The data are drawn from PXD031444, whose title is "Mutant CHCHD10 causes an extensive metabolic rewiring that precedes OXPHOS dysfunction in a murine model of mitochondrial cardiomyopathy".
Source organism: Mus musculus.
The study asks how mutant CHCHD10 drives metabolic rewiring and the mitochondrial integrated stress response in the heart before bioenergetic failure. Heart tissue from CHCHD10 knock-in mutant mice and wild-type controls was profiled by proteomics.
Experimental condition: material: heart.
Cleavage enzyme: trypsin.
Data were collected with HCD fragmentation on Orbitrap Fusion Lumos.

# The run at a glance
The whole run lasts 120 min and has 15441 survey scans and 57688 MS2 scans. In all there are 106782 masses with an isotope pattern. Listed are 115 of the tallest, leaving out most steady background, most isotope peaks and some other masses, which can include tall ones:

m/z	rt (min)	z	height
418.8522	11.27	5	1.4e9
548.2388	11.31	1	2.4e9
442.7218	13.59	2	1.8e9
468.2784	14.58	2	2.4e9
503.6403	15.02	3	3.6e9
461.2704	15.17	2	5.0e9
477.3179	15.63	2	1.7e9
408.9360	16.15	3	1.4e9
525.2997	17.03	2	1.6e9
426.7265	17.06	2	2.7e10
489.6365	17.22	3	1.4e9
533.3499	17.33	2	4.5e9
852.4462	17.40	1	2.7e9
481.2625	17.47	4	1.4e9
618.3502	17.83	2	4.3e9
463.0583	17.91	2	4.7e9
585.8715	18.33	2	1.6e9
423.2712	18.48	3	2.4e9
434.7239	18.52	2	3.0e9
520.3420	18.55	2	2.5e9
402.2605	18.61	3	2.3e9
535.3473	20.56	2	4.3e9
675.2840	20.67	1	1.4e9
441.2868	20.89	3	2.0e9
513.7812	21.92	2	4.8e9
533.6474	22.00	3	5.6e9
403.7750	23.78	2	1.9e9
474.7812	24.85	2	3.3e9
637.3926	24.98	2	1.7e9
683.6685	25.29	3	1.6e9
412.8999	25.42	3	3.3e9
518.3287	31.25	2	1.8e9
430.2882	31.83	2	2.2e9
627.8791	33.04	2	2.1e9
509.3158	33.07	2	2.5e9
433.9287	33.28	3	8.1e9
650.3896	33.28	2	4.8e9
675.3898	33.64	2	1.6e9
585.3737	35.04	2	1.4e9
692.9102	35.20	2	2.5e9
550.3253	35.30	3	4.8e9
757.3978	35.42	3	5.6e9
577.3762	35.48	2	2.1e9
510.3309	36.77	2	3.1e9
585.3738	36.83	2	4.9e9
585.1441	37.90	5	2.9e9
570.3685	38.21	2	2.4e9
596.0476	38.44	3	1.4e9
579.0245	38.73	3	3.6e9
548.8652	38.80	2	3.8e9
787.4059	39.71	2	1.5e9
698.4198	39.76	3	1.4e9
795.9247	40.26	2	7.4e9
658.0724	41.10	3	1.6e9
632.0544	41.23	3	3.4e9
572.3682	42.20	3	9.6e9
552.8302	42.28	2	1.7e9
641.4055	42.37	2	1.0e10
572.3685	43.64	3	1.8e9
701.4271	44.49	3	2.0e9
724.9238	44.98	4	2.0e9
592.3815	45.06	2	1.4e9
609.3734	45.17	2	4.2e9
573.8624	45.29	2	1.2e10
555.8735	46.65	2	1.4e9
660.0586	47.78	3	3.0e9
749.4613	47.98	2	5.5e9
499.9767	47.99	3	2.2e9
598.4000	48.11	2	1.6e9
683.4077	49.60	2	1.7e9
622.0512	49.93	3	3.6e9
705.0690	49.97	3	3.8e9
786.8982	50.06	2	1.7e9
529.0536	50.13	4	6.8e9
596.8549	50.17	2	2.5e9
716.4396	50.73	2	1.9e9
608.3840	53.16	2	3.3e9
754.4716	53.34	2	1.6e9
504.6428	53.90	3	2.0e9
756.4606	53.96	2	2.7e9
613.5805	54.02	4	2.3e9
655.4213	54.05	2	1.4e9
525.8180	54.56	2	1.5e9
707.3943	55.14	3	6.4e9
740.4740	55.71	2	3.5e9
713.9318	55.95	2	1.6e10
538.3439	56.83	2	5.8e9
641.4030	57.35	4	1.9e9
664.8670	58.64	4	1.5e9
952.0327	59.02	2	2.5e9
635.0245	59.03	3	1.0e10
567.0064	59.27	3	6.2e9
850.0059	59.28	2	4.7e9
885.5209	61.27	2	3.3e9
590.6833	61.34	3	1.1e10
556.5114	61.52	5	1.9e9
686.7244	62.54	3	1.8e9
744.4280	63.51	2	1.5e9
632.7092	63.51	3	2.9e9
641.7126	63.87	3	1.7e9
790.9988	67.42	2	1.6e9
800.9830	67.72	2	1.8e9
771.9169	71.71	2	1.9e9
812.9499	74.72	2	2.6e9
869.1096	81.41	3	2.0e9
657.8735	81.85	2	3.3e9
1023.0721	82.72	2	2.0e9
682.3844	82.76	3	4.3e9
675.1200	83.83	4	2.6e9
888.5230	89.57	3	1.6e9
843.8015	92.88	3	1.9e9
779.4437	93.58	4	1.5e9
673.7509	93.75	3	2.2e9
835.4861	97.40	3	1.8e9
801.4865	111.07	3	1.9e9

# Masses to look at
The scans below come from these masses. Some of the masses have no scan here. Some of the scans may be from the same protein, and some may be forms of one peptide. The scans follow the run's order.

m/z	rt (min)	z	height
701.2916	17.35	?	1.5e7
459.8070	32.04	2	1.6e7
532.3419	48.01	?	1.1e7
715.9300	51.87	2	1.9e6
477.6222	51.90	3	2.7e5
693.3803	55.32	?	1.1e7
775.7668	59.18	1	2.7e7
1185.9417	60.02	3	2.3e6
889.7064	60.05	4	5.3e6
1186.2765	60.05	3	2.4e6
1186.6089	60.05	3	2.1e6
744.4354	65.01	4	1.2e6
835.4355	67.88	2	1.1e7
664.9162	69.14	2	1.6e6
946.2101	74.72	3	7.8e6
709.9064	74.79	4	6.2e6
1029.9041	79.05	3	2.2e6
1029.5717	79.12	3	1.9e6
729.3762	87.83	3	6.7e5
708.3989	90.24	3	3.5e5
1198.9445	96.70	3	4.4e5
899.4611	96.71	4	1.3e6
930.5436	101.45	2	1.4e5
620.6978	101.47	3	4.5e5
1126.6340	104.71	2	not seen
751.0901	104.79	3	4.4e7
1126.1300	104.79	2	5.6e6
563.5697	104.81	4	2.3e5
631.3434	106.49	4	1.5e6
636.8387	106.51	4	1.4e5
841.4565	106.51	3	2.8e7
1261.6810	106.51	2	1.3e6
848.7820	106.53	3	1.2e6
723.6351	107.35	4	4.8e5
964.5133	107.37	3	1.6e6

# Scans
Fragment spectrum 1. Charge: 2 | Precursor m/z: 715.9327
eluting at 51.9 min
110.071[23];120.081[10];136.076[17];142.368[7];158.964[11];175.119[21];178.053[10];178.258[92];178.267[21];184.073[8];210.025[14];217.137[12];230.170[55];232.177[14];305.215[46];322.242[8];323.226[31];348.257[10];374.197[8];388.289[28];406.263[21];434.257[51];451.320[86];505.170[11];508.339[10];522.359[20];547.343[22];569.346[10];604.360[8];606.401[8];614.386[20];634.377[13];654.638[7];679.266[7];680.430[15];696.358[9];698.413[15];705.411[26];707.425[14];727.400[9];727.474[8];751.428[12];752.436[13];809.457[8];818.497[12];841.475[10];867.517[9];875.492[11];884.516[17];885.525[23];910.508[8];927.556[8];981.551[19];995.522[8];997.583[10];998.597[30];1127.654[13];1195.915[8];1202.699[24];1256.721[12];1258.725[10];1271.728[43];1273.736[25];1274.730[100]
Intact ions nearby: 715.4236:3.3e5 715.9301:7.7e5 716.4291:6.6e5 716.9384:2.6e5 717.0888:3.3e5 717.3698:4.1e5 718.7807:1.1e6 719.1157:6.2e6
Ion assignments: y1 +K[TMTpro] 451.320, y2 +A 522.359, y4 +GT 680.430, y6 +GF 884.516, y7 +L 997.583, b1 +[TMTpro]-E 434.257, b2 +L 547.343, b3 +G 604.360, b4 +F 751.428, a1 406.263, precursor-NH3(2+) 707.425, imm(F) 120.081, tag ion 305.215
Best match: [TMTpro]-ELGFGTAK[TMTpro]
Estimated confidence: 98%
Alternatives: -
From: Lysyl oxidase homolog 2 (Loxl2, P58022)

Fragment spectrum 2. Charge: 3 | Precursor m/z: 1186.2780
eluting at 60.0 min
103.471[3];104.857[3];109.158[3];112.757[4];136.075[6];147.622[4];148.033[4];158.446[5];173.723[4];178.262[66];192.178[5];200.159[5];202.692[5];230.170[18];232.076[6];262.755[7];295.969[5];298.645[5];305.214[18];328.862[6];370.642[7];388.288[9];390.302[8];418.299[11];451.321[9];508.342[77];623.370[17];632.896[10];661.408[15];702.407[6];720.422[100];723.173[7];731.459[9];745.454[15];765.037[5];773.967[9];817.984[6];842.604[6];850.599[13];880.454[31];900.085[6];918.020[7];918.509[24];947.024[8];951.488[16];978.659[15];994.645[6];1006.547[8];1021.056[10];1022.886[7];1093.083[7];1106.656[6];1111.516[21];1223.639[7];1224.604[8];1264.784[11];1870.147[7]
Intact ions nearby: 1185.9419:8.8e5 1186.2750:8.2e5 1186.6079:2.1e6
Ion assignments: y1 +K[TMTpro] 451.321, y2 +G 508.342, y3 +D 623.370, y4 +P 720.422, y5 +C[Carbamidomethyl] 880.454, y6 +A 951.488, y7 +C[Carbamidomethyl] 1111.516, y8 +I 1224.604, b1 +[TMTpro]-L 418.299, b2 +K[TMTpro] 850.599, b3 +Q 978.659, b6 +GTQ 1264.784, b6(2+) 632.896, b7(2+) +G 661.408, b9(2+) +PA 745.454, b10(2+) +G 773.967, b13(2+) +SSN[Deamidated] 918.509, b14(2+) +G 947.024, y4-H2O 702.407, b16-H2O(2+) 1093.083, a1 390.302, internal-C[Carbamidomethyl]A 232.076, imm(Y) 136.075, tag ion 305.214
Best match: [TMTpro]-LK[TMTpro]QGTQGPAGSSN[Deamidated]GFYEIC[Carbamidomethyl]AC[Carbamidomethyl]PDGK[TMTpro] at M+1
Estimated confidence: 90%
Alternatives: -
From: Gamma-sarcoglycan (Sgcg, P82348)

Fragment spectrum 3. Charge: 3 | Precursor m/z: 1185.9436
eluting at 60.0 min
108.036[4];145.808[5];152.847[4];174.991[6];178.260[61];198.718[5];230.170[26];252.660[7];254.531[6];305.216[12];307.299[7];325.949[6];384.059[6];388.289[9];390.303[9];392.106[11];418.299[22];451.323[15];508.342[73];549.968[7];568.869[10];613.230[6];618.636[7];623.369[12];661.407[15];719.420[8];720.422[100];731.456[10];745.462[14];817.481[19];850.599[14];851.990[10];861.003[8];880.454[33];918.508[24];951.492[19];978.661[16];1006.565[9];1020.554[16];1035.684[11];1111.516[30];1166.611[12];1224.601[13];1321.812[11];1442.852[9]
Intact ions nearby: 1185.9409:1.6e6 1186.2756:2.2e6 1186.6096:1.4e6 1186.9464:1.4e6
Ion assignments: y1 +K[TMTpro] 451.323, y2 +G 508.342, y3 +D 623.369, y4 +P 720.422, y5 +C[Carbamidomethyl] 880.454, y6 +A 951.492, y7 +C[Carbamidomethyl] 1111.516, y8 +I 1224.601, b1 +[TMTpro]-L 418.299, b2 +K[TMTpro] 850.599, b3 +Q 978.661, b4 +G 1035.684, b5(2+) +T 568.869, b7 +QG 1321.812, b7(2+) 661.407, b9(2+) +PA 745.462, b11(2+) +GS 817.481, b12(2+) +S 861.003, b13(2+) +N[Deamidated] 918.508, b15(2+) +GF 1020.554, b17(2+) +YE 1166.611, b12-H2O(2+) 851.990, a1 390.303, internal-C[Carbamidomethyl]AC[Carbamidomethyl] 392.106, tag ion 305.216
Best match: [TMTpro]-LK[TMTpro]QGTQGPAGSSN[Deamidated]GFYEIC[Carbamidomethyl]AC[Carbamidomethyl]PDGK[TMTpro]
Estimated confidence: 98%
Alternatives: -
From: Gamma-sarcoglycan (Sgcg, P82348)

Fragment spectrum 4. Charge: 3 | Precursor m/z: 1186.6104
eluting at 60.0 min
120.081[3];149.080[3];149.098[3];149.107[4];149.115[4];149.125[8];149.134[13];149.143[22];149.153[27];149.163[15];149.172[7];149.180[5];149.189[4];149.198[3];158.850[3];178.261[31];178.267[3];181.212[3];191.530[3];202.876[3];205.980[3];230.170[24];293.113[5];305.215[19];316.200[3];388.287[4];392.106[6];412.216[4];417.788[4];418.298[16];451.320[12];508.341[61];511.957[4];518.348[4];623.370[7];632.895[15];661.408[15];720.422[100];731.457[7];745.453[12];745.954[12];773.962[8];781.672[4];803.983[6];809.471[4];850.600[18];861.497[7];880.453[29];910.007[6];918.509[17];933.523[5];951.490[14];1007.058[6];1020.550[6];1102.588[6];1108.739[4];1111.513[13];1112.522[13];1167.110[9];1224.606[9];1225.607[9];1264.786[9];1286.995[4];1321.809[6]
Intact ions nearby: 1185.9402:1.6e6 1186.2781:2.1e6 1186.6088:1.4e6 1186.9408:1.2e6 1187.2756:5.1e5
Ion assignments: y1 +K[TMTpro] 451.320, y2 +G 508.341, y3 +D 623.370, y4 +P 720.422, y5 +C[Carbamidomethyl] 880.453, y6 +A 951.490, y7 +C[Carbamidomethyl] 1111.513, y8 +I 1224.606, b1 +[TMTpro]-L 418.298, b2 +K[TMTpro] 850.600, b4(2+) +QG 518.348, b6 +TQ 1264.786, b6(2+) 632.895, b7 +G 1321.809, b7(2+) 661.408, b9(2+) +PA 745.453, b10(2+) +G 773.962, b13(2+) +SSN[Deamidated] 918.509, b15(2+) +GF 1020.550, internal-YE 293.113, internal-C[Carbamidomethyl]AC[Carbamidomethyl] 392.106, imm(F) 120.081, tag ion 305.215, b9(2+) M+1 745.954, y7 M+1 1112.522, y8 M+1 1225.607
Best match: [TMTpro]-LK[TMTpro]QGTQGPAGSSN[Deamidated]GFYEIC[Carbamidomethyl]AC[Carbamidomethyl]PDGK[TMTpro] at M+2
Estimated confidence: 90%
Alternatives: -
From: Gamma-sarcoglycan (Sgcg, P82348)

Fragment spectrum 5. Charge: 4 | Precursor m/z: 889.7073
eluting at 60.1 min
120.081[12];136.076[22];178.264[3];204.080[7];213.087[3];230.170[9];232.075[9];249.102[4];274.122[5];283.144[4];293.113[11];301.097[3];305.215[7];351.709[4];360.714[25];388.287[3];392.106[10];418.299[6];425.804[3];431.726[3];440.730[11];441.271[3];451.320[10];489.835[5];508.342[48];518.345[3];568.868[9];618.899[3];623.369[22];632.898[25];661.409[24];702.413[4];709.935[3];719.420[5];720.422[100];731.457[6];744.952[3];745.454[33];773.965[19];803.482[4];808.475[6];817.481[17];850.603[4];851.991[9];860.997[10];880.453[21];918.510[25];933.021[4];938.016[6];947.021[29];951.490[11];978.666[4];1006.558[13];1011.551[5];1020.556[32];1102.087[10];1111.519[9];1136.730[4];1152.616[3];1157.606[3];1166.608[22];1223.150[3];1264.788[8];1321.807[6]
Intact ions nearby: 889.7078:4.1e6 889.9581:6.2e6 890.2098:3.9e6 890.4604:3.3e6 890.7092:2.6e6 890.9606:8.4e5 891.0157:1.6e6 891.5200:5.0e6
The same neutral mass as scan 3, at another charge and at about the same time. The peaks in common include scan 3's b17(2+), y1, y2, y3, y4, y5, y6 and y7.
Ion assignments: y1 +K[TMTpro] 451.320, y2 +G 508.342, y3 +D 623.369, y4 +P 720.422, y4(2+) 360.714, y5 +C[Carbamidomethyl] 880.453, y5(2+) 440.730, y6 +A 951.490, y7 +C[Carbamidomethyl] 1111.519, b1 +[TMTpro]-L 418.299, b2 +K[TMTpro] 850.603, b2(2+) 425.804, b3 +Q 978.666, b3(2+) 489.835, b4(2+) +G 518.345, b5 +T 1136.730, b5(2+) 568.868, b6 +Q 1264.788, b6(2+) 632.898, b7 +G 1321.807, b7(2+) 661.409, b8(2+) +P 709.935, b9(2+) +A 745.454, b10(2+) +G 773.965, b11(2+) +S 817.481, b12(2+) +S 860.997, b13(2+) +N[Deamidated] 918.510, b14(2+) +G 947.021, b15(2+) +F 1020.556, b16(2+) +Y 1102.087, b17(2+) +E 1166.608, b18(2+) +I 1223.150, y4-H2O 702.413, y4-H2O(2+) 351.709, y5-H2O(2+) 431.726, b11-H2O(2+) 808.475, b12-H2O(2+) 851.991, b14-H2O(2+) 938.016, b15-H2O(2+) 1011.551, b17-H2O(2+) 1157.606, internal-C[Carbamidomethyl]A-CO 204.080, internal-PD 213.087, internal-C[Carbamidomethyl]A 232.075, internal-IC[Carbamidomethyl] 274.122, internal-YE 293.113, internal-C[Carbamidomethyl]AC[Carbamidomethyl] 392.106, imm(F) 120.081, imm(Y) 136.076, tag ion 305.215
Best match: [TMTpro]-LK[TMTpro]QGTQGPAGSSN[Deamidated]GFYEIC[Carbamidomethyl]AC[Carbamidomethyl]PDGK[TMTpro]
Estimated confidence: 98%
Alternatives: -
From: Gamma-sarcoglycan (Sgcg, P82348)

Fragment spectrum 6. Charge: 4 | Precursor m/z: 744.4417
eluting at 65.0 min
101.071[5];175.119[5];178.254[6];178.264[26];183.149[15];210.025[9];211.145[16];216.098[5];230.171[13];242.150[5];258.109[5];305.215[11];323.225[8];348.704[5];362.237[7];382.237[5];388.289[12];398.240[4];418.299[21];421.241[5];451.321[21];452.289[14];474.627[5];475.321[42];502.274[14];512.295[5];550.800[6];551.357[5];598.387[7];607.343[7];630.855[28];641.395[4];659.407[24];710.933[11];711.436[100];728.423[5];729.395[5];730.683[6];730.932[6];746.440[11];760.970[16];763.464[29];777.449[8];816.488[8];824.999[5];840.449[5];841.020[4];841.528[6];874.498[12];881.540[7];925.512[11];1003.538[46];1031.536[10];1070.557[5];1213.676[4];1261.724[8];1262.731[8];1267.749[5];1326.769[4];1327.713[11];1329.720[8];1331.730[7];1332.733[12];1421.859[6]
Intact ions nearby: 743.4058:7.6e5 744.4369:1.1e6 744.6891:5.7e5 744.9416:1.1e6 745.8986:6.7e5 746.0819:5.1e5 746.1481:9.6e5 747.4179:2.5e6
Ion assignments: y1 +K[TMTpro] 451.321, y4 +PSQ 763.464, y4(2+) 382.237, y5(2+) +K[TMTpro] 598.387, y7 +PE 1421.859, y7(2+) 711.436, y7(3+) 474.627, y8(2+) +V 760.970, y9(2+) +Q 824.999, y10(2+) +L 881.540, b1 +[TMTpro]-G 362.237, b2 +L 475.321, b4 +PS 659.407, b5 +S 746.440, b6 +Q 874.498, b7 +E 1003.538, b9 +PL 1213.676, b10 +L 1326.769, b18(2+) 1262.731, y9-NH3(2+) 816.488, b4-H2O 641.395, b5-H2O 728.423, internal-LP-CO 183.149, internal-LP 211.145, internal-SQ 216.098, internal-LQ 242.150, internal-QE 258.109, internal-PLLQ 452.289, internal-PLLQV 551.357, imm(Q) 101.071, tag ion 305.215
Best match: [TMTpro]-GLPSSQEPLLQVPEK[TMTpro]PSQK[TMTpro]
Estimated confidence: 99%
Alternatives: -
From: Transforming acidic coiled-coil-containing protein 2 (Tacc2, Q9JJG0)

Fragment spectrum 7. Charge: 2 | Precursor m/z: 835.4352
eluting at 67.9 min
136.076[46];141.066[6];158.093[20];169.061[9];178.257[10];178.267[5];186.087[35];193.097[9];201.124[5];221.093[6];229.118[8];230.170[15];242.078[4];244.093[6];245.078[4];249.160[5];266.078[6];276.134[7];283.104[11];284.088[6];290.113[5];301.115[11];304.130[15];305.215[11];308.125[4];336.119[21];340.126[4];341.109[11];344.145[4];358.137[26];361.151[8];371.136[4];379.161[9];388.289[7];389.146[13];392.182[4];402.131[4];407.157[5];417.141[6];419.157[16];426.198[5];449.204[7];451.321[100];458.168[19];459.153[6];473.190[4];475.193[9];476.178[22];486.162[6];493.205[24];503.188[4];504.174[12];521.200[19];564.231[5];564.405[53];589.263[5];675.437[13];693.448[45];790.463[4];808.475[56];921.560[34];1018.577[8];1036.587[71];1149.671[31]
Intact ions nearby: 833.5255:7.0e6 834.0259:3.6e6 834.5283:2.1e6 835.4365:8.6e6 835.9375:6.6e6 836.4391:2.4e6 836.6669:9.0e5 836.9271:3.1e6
Ion assignments: y1 +K[TMTpro] 451.321, y2 +L 564.405, y3 +E 693.448, y4 +D 808.475, y5 +L 921.560, y6 +D 1036.587, y7 +I 1149.671, b2 +NA 186.087, b3 +D 301.115, b4 +G 358.137, b5 +Y 521.200, y3-H2O 675.437, y4-H2O 790.463, y6-H2O 1018.577, b2-NH3 169.061, b3-H2O 283.104, b3-NH3 284.088, b4-H2O 340.126, b4-NH3 341.109, b5-H2O 503.188, b5-NH3 504.174, a2 158.093, a5 493.205, internal-GY-CO 193.097, internal-ID-CO 201.124, internal-GY 221.093, internal-ID 229.118, internal-ADG 244.093, internal-DE 245.078, internal-DGY 336.119, internal-DLD 344.145, internal-YID 392.182, internal-ADGY 407.157, internal-DGYI 449.204, internal-DLDE 473.190, imm(Y) 136.076, tag ion 305.215
Best match: NADGYIDLDELK[TMTpro]
Estimated confidence: 99%
Alternatives: -
From: Troponin C, slow skeletal and cardiac muscles (Tnnc1, P19123)

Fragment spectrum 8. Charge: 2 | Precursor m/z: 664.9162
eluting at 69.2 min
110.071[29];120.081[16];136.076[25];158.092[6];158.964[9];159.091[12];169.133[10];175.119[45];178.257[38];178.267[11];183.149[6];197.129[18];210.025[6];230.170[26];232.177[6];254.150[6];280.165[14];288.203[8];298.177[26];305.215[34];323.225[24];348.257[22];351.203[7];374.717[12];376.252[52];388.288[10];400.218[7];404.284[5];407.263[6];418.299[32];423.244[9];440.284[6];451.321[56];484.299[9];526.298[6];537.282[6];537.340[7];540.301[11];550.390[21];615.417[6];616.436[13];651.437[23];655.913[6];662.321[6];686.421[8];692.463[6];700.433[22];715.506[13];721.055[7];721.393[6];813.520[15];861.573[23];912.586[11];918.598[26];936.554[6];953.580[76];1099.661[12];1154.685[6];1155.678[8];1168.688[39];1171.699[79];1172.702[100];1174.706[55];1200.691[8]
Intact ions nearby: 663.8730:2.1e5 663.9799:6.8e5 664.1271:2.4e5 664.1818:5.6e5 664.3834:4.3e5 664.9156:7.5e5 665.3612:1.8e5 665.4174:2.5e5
Ion assignments: y1 +R 175.119, y6 686.421, y9 +PGL 953.580, b1 +[TMTpro]-A 376.252, b5 700.433, b6 +L 813.520, b7 +V 912.586, y1-NH3 158.092, y3-NH3 400.218, y9-NH3 936.554, a1 348.257, precursor-H2O(2+) 655.913, internal-PGLGLV 537.340, tag ion 305.215
Best match: [TMTpro]-APGLGLVLER
Estimated confidence: 85%
Alternatives: -
From: Pseudouridylate synthase 1 homolog (Pus1, Q9WU56)

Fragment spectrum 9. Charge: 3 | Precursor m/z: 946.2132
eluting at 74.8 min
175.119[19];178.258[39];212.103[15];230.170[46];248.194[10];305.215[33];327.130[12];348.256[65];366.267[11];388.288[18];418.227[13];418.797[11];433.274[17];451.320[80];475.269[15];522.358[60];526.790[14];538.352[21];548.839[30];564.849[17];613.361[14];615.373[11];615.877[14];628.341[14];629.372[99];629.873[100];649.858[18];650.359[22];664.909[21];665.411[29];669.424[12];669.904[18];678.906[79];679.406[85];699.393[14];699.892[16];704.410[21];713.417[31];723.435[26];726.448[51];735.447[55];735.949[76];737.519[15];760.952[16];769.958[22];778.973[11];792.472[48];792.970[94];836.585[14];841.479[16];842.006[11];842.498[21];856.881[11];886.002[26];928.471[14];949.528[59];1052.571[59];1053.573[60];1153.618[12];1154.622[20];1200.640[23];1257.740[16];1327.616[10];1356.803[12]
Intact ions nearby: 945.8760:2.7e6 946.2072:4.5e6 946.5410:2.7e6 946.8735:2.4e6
Ion assignments: y1 +K[TMTpro] 451.320, y2 +S 538.352, y4 +GQ 723.435, y6 +PE 949.528, y6(2+) 475.269, y9(2+) +YSV 649.858, b4(2+) 548.839, b5(2+) +E 613.361, b6(2+) +L 669.904, b7(2+) +S 713.417, b8(2+) +L 769.958, y5-NH3(2+) 418.227, b7-H2O(2+) 704.410, b8-H2O(2+) 760.952, b10-H2O(2+) 886.002, tag ion 305.215, y9(2+) M+1 650.359
Best match: [TMTpro]-MK[TMTpro]IDELSLYSVPEGQSK[TMTpro]
Estimated confidence: 90%
Alternatives: -
From: MICOS complex subunit Mic26 (Apoo, Q9DCZ4)
Likely also present: [TMTpro]-K[TMTpro]VYEEVLNVTPNDGFAK[TMTpro] (3+), giving y2 522.358, y3 669.424, y4 726.448, b2 836.585, y5 841.479, y7 1052.571, y8 1153.618, b5 1257.740, b6 1356.803

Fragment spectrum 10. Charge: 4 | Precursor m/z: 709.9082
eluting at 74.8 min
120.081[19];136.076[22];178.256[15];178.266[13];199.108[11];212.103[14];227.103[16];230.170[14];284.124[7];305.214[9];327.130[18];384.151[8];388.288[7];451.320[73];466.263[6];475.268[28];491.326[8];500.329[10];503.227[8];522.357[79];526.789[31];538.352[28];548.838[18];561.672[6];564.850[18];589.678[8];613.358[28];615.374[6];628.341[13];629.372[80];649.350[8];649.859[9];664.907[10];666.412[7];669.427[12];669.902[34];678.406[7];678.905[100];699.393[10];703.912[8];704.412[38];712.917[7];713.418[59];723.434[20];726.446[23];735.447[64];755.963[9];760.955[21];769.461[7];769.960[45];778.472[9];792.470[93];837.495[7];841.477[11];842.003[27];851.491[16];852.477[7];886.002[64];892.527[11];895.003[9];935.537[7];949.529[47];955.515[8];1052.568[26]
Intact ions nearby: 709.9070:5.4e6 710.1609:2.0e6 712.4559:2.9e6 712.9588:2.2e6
The same neutral mass as scan 9, in a different charge state and at about the same time. The peaks in common include scan 9's b6(2+), b7(2+), b8(2+), y1, y2, y4, y6 and y6(2+).
Ion assignments: y1 +K[TMTpro] 451.320, y2 +S 538.352, y3 +Q 666.412, y4 +G 723.434, y5 +E 852.477, y6 +P 949.529, y6(2+) 475.268, b3(2+) +[TMTpro]-MK[TMTpro]I 491.326, b4(2+) +D 548.838, b5(2+) +E 613.358, b6(2+) +L 669.902, b7(2+) +S 713.418, b8(2+) +L 769.960, b9(2+) +Y 851.491, b10(2+) +S 895.003, y6-H2O(2+) 466.263, b7-H2O(2+) 704.412, b8-H2O(2+) 760.955, b10-H2O(2+) 886.002, b11-H2O(2+) 935.537, internal-PE-CO 199.108, internal-PE 227.103, internal-PEG 284.124, imm(Y) 136.076, tag ion 305.214
Best match: [TMTpro]-MK[TMTpro]IDELSLYSVPEGQSK[TMTpro]
Estimated confidence: 99%
Alternatives: -
From: MICOS complex subunit Mic26 (Apoo, Q9DCZ4)
Likely also present: [TMTpro]-K[TMTpro]VYEEVLNVTPNDGFAK[TMTpro] (4+), giving y2 522.357, y3 669.427, y4 726.446, y5 841.477, y6 955.515, y7 1052.568

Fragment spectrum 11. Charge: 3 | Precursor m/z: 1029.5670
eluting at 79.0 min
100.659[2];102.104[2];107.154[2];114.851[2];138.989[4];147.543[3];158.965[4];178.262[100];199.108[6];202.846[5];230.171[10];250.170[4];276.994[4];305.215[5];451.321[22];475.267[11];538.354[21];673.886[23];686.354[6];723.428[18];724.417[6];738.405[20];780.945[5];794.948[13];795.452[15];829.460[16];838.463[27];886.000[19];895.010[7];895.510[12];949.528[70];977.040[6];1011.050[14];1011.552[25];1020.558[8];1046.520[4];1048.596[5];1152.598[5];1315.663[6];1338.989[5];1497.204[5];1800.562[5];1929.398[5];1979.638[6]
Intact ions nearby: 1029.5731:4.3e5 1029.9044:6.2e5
Compared with scan 9, this peptide measures about 250.06 Da heavier. The peaks in common include that scan's y1, y2, y4, y6 and y6(2+). Moved by the same mass, divided by the ion's charge: scan 9's b4(2+) to 673.886 (b6(2+) here), b5(2+) to 738.405 (b7(2+) here), b6(2+) to 794.948 (b8(2+) here), b7(2+) to 838.463 (b9(2+) here).
Ion assignments: y1 +K[TMTpro] 451.321, y2 +S 538.354, y4 +GQ 723.428, y6 +PE 949.528, y6(2+) 475.267, y7 +V 1048.596, b3 +[TMTpro]-SYM 686.354, b6(2+) +K[TMTpro]ID 673.886, b7(2+) +E 738.405, b8(2+) +L 794.948, b9(2+) +S 838.463, b10(2+) +L 895.010, b9-H2O(2+) 829.460, b10-H2O(2+) 886.000, b12-H2O(2+) 1011.050, b12-NH3(2+) 1011.552, tag ion 305.215, b8(2+) M+1 795.452, b10(2+) M+1 895.510
Best match: [TMTpro]-SYMK[TMTpro]IDELSLYSVPEGQSK[TMTpro]
Estimated confidence: 99%
Alternatives: -
From: MICOS complex subunit Mic26 (Apoo, Q9DCZ4)

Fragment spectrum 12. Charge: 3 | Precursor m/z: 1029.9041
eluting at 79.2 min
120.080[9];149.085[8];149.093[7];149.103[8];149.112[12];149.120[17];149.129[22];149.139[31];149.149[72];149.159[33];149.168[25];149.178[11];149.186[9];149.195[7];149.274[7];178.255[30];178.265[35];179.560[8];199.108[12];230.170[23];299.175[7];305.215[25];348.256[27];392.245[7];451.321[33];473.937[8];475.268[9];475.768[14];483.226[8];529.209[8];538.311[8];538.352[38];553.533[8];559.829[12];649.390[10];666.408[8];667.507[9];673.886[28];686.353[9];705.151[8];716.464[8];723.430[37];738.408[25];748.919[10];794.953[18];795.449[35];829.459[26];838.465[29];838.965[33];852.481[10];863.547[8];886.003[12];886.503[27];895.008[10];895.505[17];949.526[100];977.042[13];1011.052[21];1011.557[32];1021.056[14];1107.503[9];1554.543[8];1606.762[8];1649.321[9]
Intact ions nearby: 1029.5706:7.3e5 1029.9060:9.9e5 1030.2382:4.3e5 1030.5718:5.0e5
Ion assignments: y1 +K[TMTpro] 451.321, y2 +S 538.352, y3 +Q 666.408, y4 +G 723.430, y5 +E 852.481, y6 +P 949.526, y6(2+) 475.268, b1 +[TMTpro]-S 392.245, b3 +YM 686.353, b4(2+) +K[TMTpro] 559.829, b6(2+) +ID 673.886, b7(2+) +E 738.408, b8(2+) +L 794.953, b9(2+) +S 838.465, b10(2+) +L 895.008, y3-NH3 649.390, b9-H2O(2+) 829.459, b10-H2O(2+) 886.003, b10-NH3(2+) 886.503, b12-H2O(2+) 1011.052, tag ion 305.215, y6(2+) M+1 475.768, b8(2+) M+1 795.449, b9(2+) M+1 838.965, b10(2+) M+1 895.505, b12-H2O(2+) M+1 1011.557
Best match: [TMTpro]-SYMK[TMTpro]IDELSLYSVPEGQSK[TMTpro] at M+1
Estimated confidence: 99%
Alternatives: -
From: MICOS complex subunit Mic26 (Apoo, Q9DCZ4)

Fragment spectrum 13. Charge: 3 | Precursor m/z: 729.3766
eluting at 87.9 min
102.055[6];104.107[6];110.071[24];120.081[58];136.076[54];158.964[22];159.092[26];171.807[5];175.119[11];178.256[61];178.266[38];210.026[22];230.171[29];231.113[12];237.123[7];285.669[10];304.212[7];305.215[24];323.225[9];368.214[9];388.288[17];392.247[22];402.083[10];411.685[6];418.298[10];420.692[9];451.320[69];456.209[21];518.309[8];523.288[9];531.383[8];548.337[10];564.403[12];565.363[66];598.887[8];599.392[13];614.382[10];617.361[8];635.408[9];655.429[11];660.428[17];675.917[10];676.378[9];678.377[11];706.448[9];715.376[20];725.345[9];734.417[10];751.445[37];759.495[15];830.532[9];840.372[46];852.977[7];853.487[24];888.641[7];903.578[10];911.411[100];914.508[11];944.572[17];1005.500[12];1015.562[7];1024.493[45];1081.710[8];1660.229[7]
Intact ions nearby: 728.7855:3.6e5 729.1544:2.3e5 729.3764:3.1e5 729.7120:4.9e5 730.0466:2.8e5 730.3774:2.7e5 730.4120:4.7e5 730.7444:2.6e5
Ion assignments: y1 +K[TMTpro] 451.320, y2 +N 565.363, y3 +W 751.445, y4 +Y 914.508, y5 +T 1015.562, b1 +[TMTpro]-S 392.247, b2 +M 523.288, b4 +SD 725.345, b5 +D 840.372, b6 +A 911.411, b7 +L 1024.493, y2-NH3 548.337, y3-NH3 734.417, imm(F) 120.081, imm(Y) 136.076, imm(W) 159.092, tag ion 305.215
Best match: [TMTpro]-SMSDDALFTYWNK[TMTpro]
Estimated confidence: 99%
Alternatives: -
From: Dedicator of cytokinesis protein 9 (Dock9, Q8BIK4)

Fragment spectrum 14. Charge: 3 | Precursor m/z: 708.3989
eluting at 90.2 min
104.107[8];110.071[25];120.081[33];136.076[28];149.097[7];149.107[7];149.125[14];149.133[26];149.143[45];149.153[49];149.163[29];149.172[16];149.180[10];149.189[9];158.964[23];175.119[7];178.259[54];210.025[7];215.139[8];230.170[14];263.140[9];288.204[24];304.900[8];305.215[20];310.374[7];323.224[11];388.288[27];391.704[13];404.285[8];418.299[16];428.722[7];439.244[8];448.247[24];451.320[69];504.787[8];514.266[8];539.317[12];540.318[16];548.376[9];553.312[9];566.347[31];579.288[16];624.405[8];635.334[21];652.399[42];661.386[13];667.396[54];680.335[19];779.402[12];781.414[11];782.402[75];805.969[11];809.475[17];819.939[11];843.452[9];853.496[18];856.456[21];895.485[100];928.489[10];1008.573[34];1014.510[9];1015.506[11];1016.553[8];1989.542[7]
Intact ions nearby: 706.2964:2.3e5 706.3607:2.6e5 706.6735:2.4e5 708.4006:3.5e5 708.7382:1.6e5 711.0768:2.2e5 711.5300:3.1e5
Ion assignments: y1 +K[TMTpro] 451.320, y2 +D 566.347, y3 +T 667.396, y5 +SV 853.496, y6 +Y 1016.553, b4 635.334, b5 +F 782.402, b6 +L 895.485, b7 +I 1008.573, imm(F) 120.081, imm(Y) 136.076, tag ion 305.215
Best match: [TMTpro]-TGDGFLIVYSVTDK[TMTpro]
Estimated confidence: 99%
Alternatives: -
From: Ras-related protein M-Ras (Mras, O08989)

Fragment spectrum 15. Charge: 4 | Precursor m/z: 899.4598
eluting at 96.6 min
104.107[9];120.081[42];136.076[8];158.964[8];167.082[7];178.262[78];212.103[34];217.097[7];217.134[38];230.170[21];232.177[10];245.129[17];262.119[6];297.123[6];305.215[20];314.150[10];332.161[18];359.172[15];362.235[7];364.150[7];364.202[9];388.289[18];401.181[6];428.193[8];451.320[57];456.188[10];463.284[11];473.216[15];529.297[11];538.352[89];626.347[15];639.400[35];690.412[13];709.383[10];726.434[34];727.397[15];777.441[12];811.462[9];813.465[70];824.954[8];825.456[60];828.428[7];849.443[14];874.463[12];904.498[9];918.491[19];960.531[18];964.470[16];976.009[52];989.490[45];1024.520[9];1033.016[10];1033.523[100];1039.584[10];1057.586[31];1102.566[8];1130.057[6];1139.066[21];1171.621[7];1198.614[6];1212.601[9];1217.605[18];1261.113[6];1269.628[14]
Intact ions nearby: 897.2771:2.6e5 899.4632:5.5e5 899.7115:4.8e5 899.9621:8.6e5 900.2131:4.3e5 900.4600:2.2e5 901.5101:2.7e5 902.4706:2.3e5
Ion assignments: y1 +K[TMTpro] 451.320, y2 +S 538.352, y3 +T 639.400, y4 +S 726.434, y5 +S 813.465, y6 +F 960.531, y7 +P 1057.586, y7(2+) 529.297, y8 +N 1171.621, b1 +[TMTpro]-G 362.235, b2 +T 463.284, b3 +Y 626.347, b4 +T 727.397, b5 +F 874.463, b6 +D 989.490, b7 +I 1102.566, b8 +D 1217.605, b9(2+) +K[TMTpro] 825.456, b10(2+) +W 918.491, b11(2+) +D 976.009, b12(2+) +D 1033.523, b14(2+) +PN 1139.066, b15(2+) +F 1212.601, b16(2+) +N 1269.628, y7-H2O 1039.584, y14-H2O(2+) 964.470, b4-H2O 709.383, b12-H2O(2+) 1024.520, b14-H2O(2+) 1130.057, b16-NH3(2+) 1261.113, internal-PN 212.103, internal-PF-CO 217.134, internal-PF 245.129, internal-NF 262.119, internal-PFS-H2O 314.150, internal-PFS 332.161, internal-PNF 359.172, internal-TFD 364.150, internal-PNFN 473.216, internal-DK[TMTpro]WD 849.443, imm(F) 120.081, imm(Y) 136.076, tag ion 305.215
Best match: [TMTpro]-GTYTFDIDK[TMTpro]WDDPNFNPFSSTSK[TMTpro]
Estimated confidence: 99%
Alternatives: -
From: Transforming acidic coiled-coil-containing protein 2 (Tacc2, Q9JJG0)

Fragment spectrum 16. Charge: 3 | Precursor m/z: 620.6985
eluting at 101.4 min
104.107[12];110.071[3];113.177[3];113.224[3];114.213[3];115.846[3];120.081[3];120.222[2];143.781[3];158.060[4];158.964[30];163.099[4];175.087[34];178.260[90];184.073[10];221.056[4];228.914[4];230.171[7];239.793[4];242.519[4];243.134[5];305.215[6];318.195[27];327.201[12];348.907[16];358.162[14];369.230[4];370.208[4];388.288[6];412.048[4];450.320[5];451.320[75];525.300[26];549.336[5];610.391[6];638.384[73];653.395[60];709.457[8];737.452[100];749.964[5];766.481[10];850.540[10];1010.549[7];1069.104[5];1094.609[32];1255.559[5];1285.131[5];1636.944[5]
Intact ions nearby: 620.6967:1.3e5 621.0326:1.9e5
Ion assignments: y1 +K[TMTpro] 451.320, y2 +W[Oxidation] 653.395, y2(2+) 327.201, y3 +L 766.481, y5 +ED 1010.549, b2 +[TMTpro]-GY 525.300, b3 +I 638.384, b4 +V 737.452, b5 +I 850.540, b7 +ED 1094.609, a3 610.391, a4 709.457, internal-IE 243.134, internal-IED 358.162, tag ion 305.215
Best match: [TMTpro]-GYIVIEDLW[Oxidation]K[TMTpro]
Estimated confidence: 90%
Alternatives: -
From: MICOS complex subunit Mic26 (Apoo, Q9DCZ4)

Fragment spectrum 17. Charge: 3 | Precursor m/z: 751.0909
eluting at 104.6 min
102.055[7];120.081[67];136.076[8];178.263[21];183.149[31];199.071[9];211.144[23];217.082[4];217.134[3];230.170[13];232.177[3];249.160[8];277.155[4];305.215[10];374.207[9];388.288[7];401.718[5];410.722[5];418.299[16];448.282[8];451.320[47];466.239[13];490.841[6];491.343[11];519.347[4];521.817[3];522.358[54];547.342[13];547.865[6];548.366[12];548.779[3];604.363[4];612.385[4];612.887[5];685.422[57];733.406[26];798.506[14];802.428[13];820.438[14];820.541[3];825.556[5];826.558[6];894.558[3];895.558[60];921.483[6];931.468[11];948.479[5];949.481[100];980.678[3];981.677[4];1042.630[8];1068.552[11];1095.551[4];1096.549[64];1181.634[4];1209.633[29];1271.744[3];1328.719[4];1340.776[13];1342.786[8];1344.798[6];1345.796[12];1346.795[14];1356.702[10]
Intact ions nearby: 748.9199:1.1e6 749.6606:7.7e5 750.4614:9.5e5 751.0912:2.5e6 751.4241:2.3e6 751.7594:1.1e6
Ion assignments: y1 +K[TMTpro] 451.320, y2 +A 522.358, y3 +Y 685.422, y4 +L 798.506, y5 +P 895.558, y5(2+) 448.282, y6 +F 1042.630, y6(2+) 521.817, b1 +[TMTpro]-L 418.299, b2 +E 547.342, b3 +G 604.363, b4 +E 733.406, b5 +S 820.438, b6 +E 949.481, b7 +F 1096.549, b8 +L 1209.633, b9 +F 1356.702, b5-H2O 802.428, b6-H2O 931.468, a2 519.347, a6 921.483, a7 1068.552, a8 1181.634, internal-PL-CO 183.149, internal-ES-H2O 199.071, internal-PL 211.144, internal-ES 217.082, internal-LY-CO 249.160, internal-LY 277.155, internal-PLY 374.207, imm(E) 102.055, imm(F) 120.081, imm(Y) 136.076, tag ion 305.215
Best match: [TMTpro]-LEGESEFLFPLYAK[TMTpro]
Estimated confidence: 99%
Alternatives: -
From: Gamma-sarcoglycan (Sgcg, P82348)

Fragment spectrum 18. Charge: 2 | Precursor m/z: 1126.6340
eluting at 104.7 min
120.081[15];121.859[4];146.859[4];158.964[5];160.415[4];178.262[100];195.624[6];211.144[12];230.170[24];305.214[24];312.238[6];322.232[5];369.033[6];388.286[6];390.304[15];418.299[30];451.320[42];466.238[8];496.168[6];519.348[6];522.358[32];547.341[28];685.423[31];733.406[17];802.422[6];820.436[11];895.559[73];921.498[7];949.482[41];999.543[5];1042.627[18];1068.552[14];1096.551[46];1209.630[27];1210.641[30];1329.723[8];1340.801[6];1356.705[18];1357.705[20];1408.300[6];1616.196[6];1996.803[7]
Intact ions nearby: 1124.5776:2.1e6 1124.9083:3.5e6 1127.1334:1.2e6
Ion assignments: y1 +K[TMTpro] 451.320, y2 +A 522.358, y3 +Y 685.423, y5 +PL 895.559, y6 +F 1042.627, b1 +[TMTpro]-L 418.299, b2 +E 547.341, b4 +GE 733.406, b5 +S 820.436, b6 +E 949.482, b7 +F 1096.551, b8 +L 1209.630, b9 +F 1356.705, b5-H2O 802.422, a1 390.304, a2 519.348, a7 1068.552, internal-PL 211.144, imm(F) 120.081, tag ion 305.214, b8 M+1 1210.641, b9 M+1 1357.705
Best match: [TMTpro]-LEGESEFLFPLYAK[TMTpro] at M+1
Estimated confidence: 99%
Alternatives: -
From: Gamma-sarcoglycan (Sgcg, P82348)

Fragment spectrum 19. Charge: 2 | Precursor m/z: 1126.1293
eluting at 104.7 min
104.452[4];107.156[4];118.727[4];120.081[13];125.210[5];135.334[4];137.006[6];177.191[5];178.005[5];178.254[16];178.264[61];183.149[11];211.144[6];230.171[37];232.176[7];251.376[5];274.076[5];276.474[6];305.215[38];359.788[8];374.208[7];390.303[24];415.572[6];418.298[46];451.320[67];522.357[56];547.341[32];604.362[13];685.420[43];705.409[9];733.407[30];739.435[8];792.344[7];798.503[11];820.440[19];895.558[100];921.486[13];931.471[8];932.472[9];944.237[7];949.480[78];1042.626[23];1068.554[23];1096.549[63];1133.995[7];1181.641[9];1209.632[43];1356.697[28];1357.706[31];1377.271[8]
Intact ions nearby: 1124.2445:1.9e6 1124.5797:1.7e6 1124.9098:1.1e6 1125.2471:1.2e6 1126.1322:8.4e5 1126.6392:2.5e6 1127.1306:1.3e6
The same neutral mass as scan 17, at another charge and at about the same time. The peaks in common include scan 17's b8, b9, y1, y2, y3, y4, y5 and y6.
Ion assignments: y1 +K[TMTpro] 451.320, y2 +A 522.357, y3 +Y 685.420, y4 +L 798.503, y5 +P 895.558, y6 +F 1042.626, b1 +[TMTpro]-L 418.298, b2 +E 547.341, b3 +G 604.362, b4 +E 733.407, b5 +S 820.440, b6 +E 949.480, b7 +F 1096.549, b8 +L 1209.632, b9 +F 1356.697, b6-H2O 931.471, a1 390.303, a4 705.409, a6 921.486, a7 1068.554, a8 1181.641, internal-PL-CO 183.149, internal-PL 211.144, internal-PLY 374.208, imm(F) 120.081, tag ion 305.215, b6-H2O M+1 932.472, b9 M+1 1357.706
Best match: [TMTpro]-LEGESEFLFPLYAK[TMTpro]
Estimated confidence: 99%
Alternatives: -
From: Gamma-sarcoglycan (Sgcg, P82348)

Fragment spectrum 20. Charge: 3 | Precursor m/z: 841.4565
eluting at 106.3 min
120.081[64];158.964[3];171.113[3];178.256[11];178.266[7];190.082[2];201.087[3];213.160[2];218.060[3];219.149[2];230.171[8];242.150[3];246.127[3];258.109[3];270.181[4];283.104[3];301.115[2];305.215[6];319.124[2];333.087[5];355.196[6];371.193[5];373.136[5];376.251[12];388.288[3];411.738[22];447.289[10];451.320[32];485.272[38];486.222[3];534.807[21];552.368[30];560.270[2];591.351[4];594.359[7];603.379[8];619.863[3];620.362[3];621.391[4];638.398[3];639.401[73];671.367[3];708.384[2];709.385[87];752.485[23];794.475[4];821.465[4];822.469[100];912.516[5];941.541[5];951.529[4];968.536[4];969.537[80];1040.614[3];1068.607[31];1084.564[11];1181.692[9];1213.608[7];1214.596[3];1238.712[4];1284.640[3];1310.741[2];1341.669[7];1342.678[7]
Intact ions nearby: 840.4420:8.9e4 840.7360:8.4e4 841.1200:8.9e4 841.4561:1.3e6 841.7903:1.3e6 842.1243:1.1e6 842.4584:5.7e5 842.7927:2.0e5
Ion assignments: y1 +K[TMTpro] 451.320, y2 +T 552.368, y3 +S 639.401, y4 +I 752.485, y5 +C[Carbamidomethyl] 912.516, y6(2+) +G 485.272, y7 +D 1084.564, y8 +E 1213.608, y9 +A 1284.640, y10 +G 1341.669, b1 +[TMTpro]-A 376.251, b2 +A 447.289, b3 +F 594.359, b4 +D 709.385, b5 +I 822.469, b6 +F 969.537, b7 +V 1068.607, b8 +L 1181.692, b9 +G 1238.712, y3-H2O 621.391, b6-H2O 951.529, a5 794.475, a6 941.541, a7 1040.614, internal-LG 171.113, internal-AE 201.087, internal-VL 213.160, internal-GC[Carbamidomethyl] 218.060, internal-LGA 242.150, internal-GAE 258.109, internal-VLG 270.181, internal-DGC[Carbamidomethyl] 333.087, internal-LGAE 371.193, internal-GAED 373.136, imm(F) 120.081, tag ion 305.215, y10 M+1 1342.678
Best match: [TMTpro]-AAFDIFVLGAEDGC[Carbamidomethyl]ISTK[TMTpro]
Estimated confidence: 99%
Alternatives: -
From: Troponin C, slow skeletal and cardiac muscles (Tnnc1, P19123)

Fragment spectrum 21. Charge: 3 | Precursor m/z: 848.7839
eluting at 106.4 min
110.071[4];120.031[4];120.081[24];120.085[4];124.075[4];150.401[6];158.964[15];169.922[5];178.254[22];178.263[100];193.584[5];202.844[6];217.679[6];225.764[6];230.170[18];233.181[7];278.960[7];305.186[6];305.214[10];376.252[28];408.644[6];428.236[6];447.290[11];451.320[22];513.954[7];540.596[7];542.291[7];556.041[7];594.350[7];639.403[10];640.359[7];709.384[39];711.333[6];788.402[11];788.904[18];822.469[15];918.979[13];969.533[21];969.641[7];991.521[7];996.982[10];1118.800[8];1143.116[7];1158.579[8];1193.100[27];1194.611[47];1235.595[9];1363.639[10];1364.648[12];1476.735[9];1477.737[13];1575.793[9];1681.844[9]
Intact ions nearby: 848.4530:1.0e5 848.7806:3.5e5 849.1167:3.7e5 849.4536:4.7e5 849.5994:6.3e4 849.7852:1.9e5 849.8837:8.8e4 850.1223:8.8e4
Relative to scan 20, this peptide measures about 21.98 Da heavier. Shared peaks include that scan's b1, b2, b3, b4, b5, b6, y1 and y3. Moved by the same mass: that scan's y8 to 1235.595, y10 to 1363.639.
Ion assignments: y1 +K[TMTpro] 451.320, y3 +ST 639.403, y8 1235.595, y10 +GA 1363.639, y11 +L 1476.735, y12(2+) +V 788.402, b1 +[TMTpro]-A 376.252, b2 +A 447.290, b3 +F 594.350, b4 +D 709.384, b5 +I 822.469, b6 +F 969.533, b12 1575.793, imm(F) 120.081, tag ion 305.214, y12(2+) M+1 788.904, y10 M+1 1364.648, y11 M+1 1477.737
Best match: [TMTpro]-AAFDIFVLGAEDGC[Carbamidomethyl]ISTK[TMTpro], carrying a sodium ion in place of a proton (+21.982 Da) at an undetermined site
Estimated confidence: 90%
Alternatives: -
From: Troponin C, slow skeletal and cardiac muscles (Tnnc1, P19123)

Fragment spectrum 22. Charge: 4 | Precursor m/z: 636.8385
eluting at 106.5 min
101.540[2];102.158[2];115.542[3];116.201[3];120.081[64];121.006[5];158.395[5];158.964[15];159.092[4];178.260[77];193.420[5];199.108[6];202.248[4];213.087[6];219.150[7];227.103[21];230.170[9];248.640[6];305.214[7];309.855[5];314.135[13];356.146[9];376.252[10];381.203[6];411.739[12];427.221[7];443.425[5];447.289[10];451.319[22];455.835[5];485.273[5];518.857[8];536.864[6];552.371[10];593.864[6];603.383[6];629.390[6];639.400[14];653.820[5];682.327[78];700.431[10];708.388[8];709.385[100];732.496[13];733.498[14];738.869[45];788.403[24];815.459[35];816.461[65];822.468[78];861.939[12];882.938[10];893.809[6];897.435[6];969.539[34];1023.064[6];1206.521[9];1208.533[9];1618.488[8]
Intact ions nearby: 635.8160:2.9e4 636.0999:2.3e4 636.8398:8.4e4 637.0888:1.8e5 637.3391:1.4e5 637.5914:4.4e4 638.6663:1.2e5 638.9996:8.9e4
Same neutral mass as scan 21, in a different charge state and at about the same time. The peaks in common include scan 21's b1, b2, b4, b5, b6, y1, y3 and y12(2+).
Ion assignments: y1 +K[TMTpro] 451.319, y2 +T 552.371, y3 +S 639.400, y6(2+) +GC[Carbamidomethyl]I 485.273, y9(2+) +AE[Cation:Na]D 653.820, y10(2+) +G 682.327, y11(2+) +L 738.869, y12(2+) +V 788.403, y13(2+) +F 861.939, b1 +[TMTpro]-A 376.252, b2 +A 447.289, b4 +FD 709.385, b5 +I 822.468, b6 +F 969.539, imm(F) 120.081, tag ion 305.214
Best match: [TMTpro]-AAFDIFVLGAEDGC[Carbamidomethyl]ISTK[TMTpro] with a sodium ion in place of a proton (+21.982 Da); the site is not settled
Estimated confidence: 90%
Alternatives: -
From: Troponin C, slow skeletal and cardiac muscles (Tnnc1, P19123)

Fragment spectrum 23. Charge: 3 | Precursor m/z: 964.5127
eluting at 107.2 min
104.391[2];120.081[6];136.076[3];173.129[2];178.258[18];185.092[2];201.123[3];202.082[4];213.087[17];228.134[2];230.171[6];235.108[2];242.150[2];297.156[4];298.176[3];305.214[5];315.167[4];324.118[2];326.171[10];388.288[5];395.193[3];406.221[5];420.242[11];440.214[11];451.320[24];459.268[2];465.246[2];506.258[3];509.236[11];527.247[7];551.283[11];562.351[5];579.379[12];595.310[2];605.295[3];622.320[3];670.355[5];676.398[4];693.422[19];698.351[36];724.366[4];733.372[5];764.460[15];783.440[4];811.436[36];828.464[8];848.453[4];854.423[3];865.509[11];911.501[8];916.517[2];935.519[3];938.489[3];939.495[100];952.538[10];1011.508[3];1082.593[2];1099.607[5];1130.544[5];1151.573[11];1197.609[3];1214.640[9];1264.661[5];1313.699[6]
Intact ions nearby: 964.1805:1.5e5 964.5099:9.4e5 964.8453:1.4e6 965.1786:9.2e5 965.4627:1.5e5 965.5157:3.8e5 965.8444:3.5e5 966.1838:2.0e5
Ion assignments: y1 +K[TMTpro] 451.320, y2 +Q 579.379, y3 +N 693.422, y4 +A 764.460, y5 +T 865.509, y6 +S 952.538, y7 +F 1099.607, y8 +D 1214.640, y9 +V 1313.699, b1 +[TMTpro]-D 420.242, b2 +M 551.283, b3 +F 698.351, b4 +L 811.436, b5 +Q 939.495, b7 +PD 1151.573, b8 +L 1264.661, y2-NH3 562.351, y3-NH3 676.398, y6-NH3 935.519, y8-NH3 1197.609, a3 670.355, a4 783.440, a5 911.501, internal-SL-CO 173.129, internal-PD-CO 185.092, internal-SL 201.123, internal-NS 202.082, internal-PD 213.087, internal-LN 228.134, internal-FS 235.108, internal-LQ 242.150, internal-LNS-H2O 297.156, internal-LNS 315.167, internal-PDL 326.171, internal-PDLN 440.214, internal-PDLNS 527.247, imm(F) 120.081, tag ion 305.214
Best match: [TMTpro]-DMFLQPDLNSLVDFSTANQK[TMTpro]
Estimated confidence: 99%
Alternatives: -
From: Myb-binding protein 1A (Mybbp1a, Q7TPV4)

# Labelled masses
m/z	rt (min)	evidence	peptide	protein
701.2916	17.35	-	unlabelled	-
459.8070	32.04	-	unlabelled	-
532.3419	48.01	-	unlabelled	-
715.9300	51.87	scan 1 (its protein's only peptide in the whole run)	[TMTpro]-ELGFGTAK[TMTpro]	Loxl2 (rests on one peptide)
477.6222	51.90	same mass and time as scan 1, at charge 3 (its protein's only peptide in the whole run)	[TMTpro]-ELGFGTAK[TMTpro]	Loxl2 (rests on one peptide)
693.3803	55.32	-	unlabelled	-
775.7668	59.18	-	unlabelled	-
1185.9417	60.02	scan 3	[TMTpro]-LK[TMTpro]QGTQGPAGSSN[Deamidated]GFYEIC[Carbamidomethyl]AC[Carbamidomethyl]PDGK[TMTpro]	Sgcg
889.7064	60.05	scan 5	[TMTpro]-LK[TMTpro]QGTQGPAGSSN[Deamidated]GFYEIC[Carbamidomethyl]AC[Carbamidomethyl]PDGK[TMTpro]	Sgcg
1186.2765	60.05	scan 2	[TMTpro]-LK[TMTpro]QGTQGPAGSSN[Deamidated]GFYEIC[Carbamidomethyl]AC[Carbamidomethyl]PDGK[TMTpro] at M+1	Sgcg
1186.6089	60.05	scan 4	[TMTpro]-LK[TMTpro]QGTQGPAGSSN[Deamidated]GFYEIC[Carbamidomethyl]AC[Carbamidomethyl]PDGK[TMTpro] at M+2	Sgcg
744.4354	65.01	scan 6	[TMTpro]-GLPSSQEPLLQVPEK[TMTpro]PSQK[TMTpro]	Tacc2
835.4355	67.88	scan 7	NADGYIDLDELK[TMTpro]	Tnnc1
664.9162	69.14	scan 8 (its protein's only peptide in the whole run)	[TMTpro]-APGLGLVLER	Pus1 (rests on one peptide)
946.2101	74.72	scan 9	[TMTpro]-MK[TMTpro]IDELSLYSVPEGQSK[TMTpro]	Apoo
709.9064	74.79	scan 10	[TMTpro]-MK[TMTpro]IDELSLYSVPEGQSK[TMTpro]	Apoo
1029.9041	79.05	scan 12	[TMTpro]-SYMK[TMTpro]IDELSLYSVPEGQSK[TMTpro] at M+1	Apoo
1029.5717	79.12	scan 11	[TMTpro]-SYMK[TMTpro]IDELSLYSVPEGQSK[TMTpro]	Apoo
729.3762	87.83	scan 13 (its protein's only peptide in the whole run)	[TMTpro]-SMSDDALFTYWNK[TMTpro]	Dock9 (rests on one peptide)
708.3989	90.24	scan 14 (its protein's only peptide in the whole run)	[TMTpro]-TGDGFLIVYSVTDK[TMTpro]	Mras (rests on one peptide)
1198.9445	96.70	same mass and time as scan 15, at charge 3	[TMTpro]-GTYTFDIDK[TMTpro]WDDPNFNPFSSTSK[TMTpro]	Tacc2
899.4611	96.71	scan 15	[TMTpro]-GTYTFDIDK[TMTpro]WDDPNFNPFSSTSK[TMTpro]	Tacc2
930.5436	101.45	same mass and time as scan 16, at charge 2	[TMTpro]-GYIVIEDLW[Oxidation]K[TMTpro]	Apoo
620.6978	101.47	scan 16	[TMTpro]-GYIVIEDLW[Oxidation]K[TMTpro]	Apoo
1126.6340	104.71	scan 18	[TMTpro]-LEGESEFLFPLYAK[TMTpro] at M+1	Sgcg
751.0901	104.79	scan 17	[TMTpro]-LEGESEFLFPLYAK[TMTpro]	Sgcg
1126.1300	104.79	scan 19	[TMTpro]-LEGESEFLFPLYAK[TMTpro]	Sgcg
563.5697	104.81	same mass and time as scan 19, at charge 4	[TMTpro]-LEGESEFLFPLYAK[TMTpro]	Sgcg
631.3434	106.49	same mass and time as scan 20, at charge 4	[TMTpro]-AAFDIFVLGAEDGC[Carbamidomethyl]ISTK[TMTpro]	Tnnc1
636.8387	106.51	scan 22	[TMTpro]-AAFDIFVLGAEDGC[Carbamidomethyl]ISTK[TMTpro] plus a sodium ion in place of a proton (+21.982 Da), site not determined	Tnnc1
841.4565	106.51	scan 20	[TMTpro]-AAFDIFVLGAEDGC[Carbamidomethyl]ISTK[TMTpro]	Tnnc1
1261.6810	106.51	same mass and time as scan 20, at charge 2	[TMTpro]-AAFDIFVLGAEDGC[Carbamidomethyl]ISTK[TMTpro]	Tnnc1
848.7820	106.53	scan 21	[TMTpro]-AAFDIFVLGAEDGC[Carbamidomethyl]ISTK[TMTpro] and a sodium ion in place of a proton (+21.982 Da), position not fixed by the fragments	Tnnc1
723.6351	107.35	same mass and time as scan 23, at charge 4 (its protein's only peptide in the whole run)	[TMTpro]-DMFLQPDLNSLVDFSTANQK[TMTpro]	Mybbp1a (rests on one peptide)
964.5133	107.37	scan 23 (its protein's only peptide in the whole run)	[TMTpro]-DMFLQPDLNSLVDFSTANQK[TMTpro]	Mybbp1a (rests on one peptide)

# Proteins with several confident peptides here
- Scans 2, 3, 4, 5, 17, 18 and 19: 2 peptides of Gamma-sarcoglycan (Sgcg, P82348). These scans cover residues 80-93 and 247-271 of its 291 residues.
- Scans 6 and 15: 2 peptides of Transforming acidic coiled-coil-containing protein 2 (Tacc2, Q9JJG0). These scans cover residues 526-548 and 800-818 of its 1149 residues.
- Scans 7, 20, 21 and 22: 2 peptides of Troponin C, slow skeletal and cardiac muscles (Tnnc1, P19123). These scans cover residues 22-39 and 107-118 of its 161 residues.
- Scans 9, 10, 11, 12 and 16: 3 peptides of MICOS complex subunit Mic26 (Apoo, Q9DCZ4). These scans cover residues 33-51 and 173-182 of its 198 residues.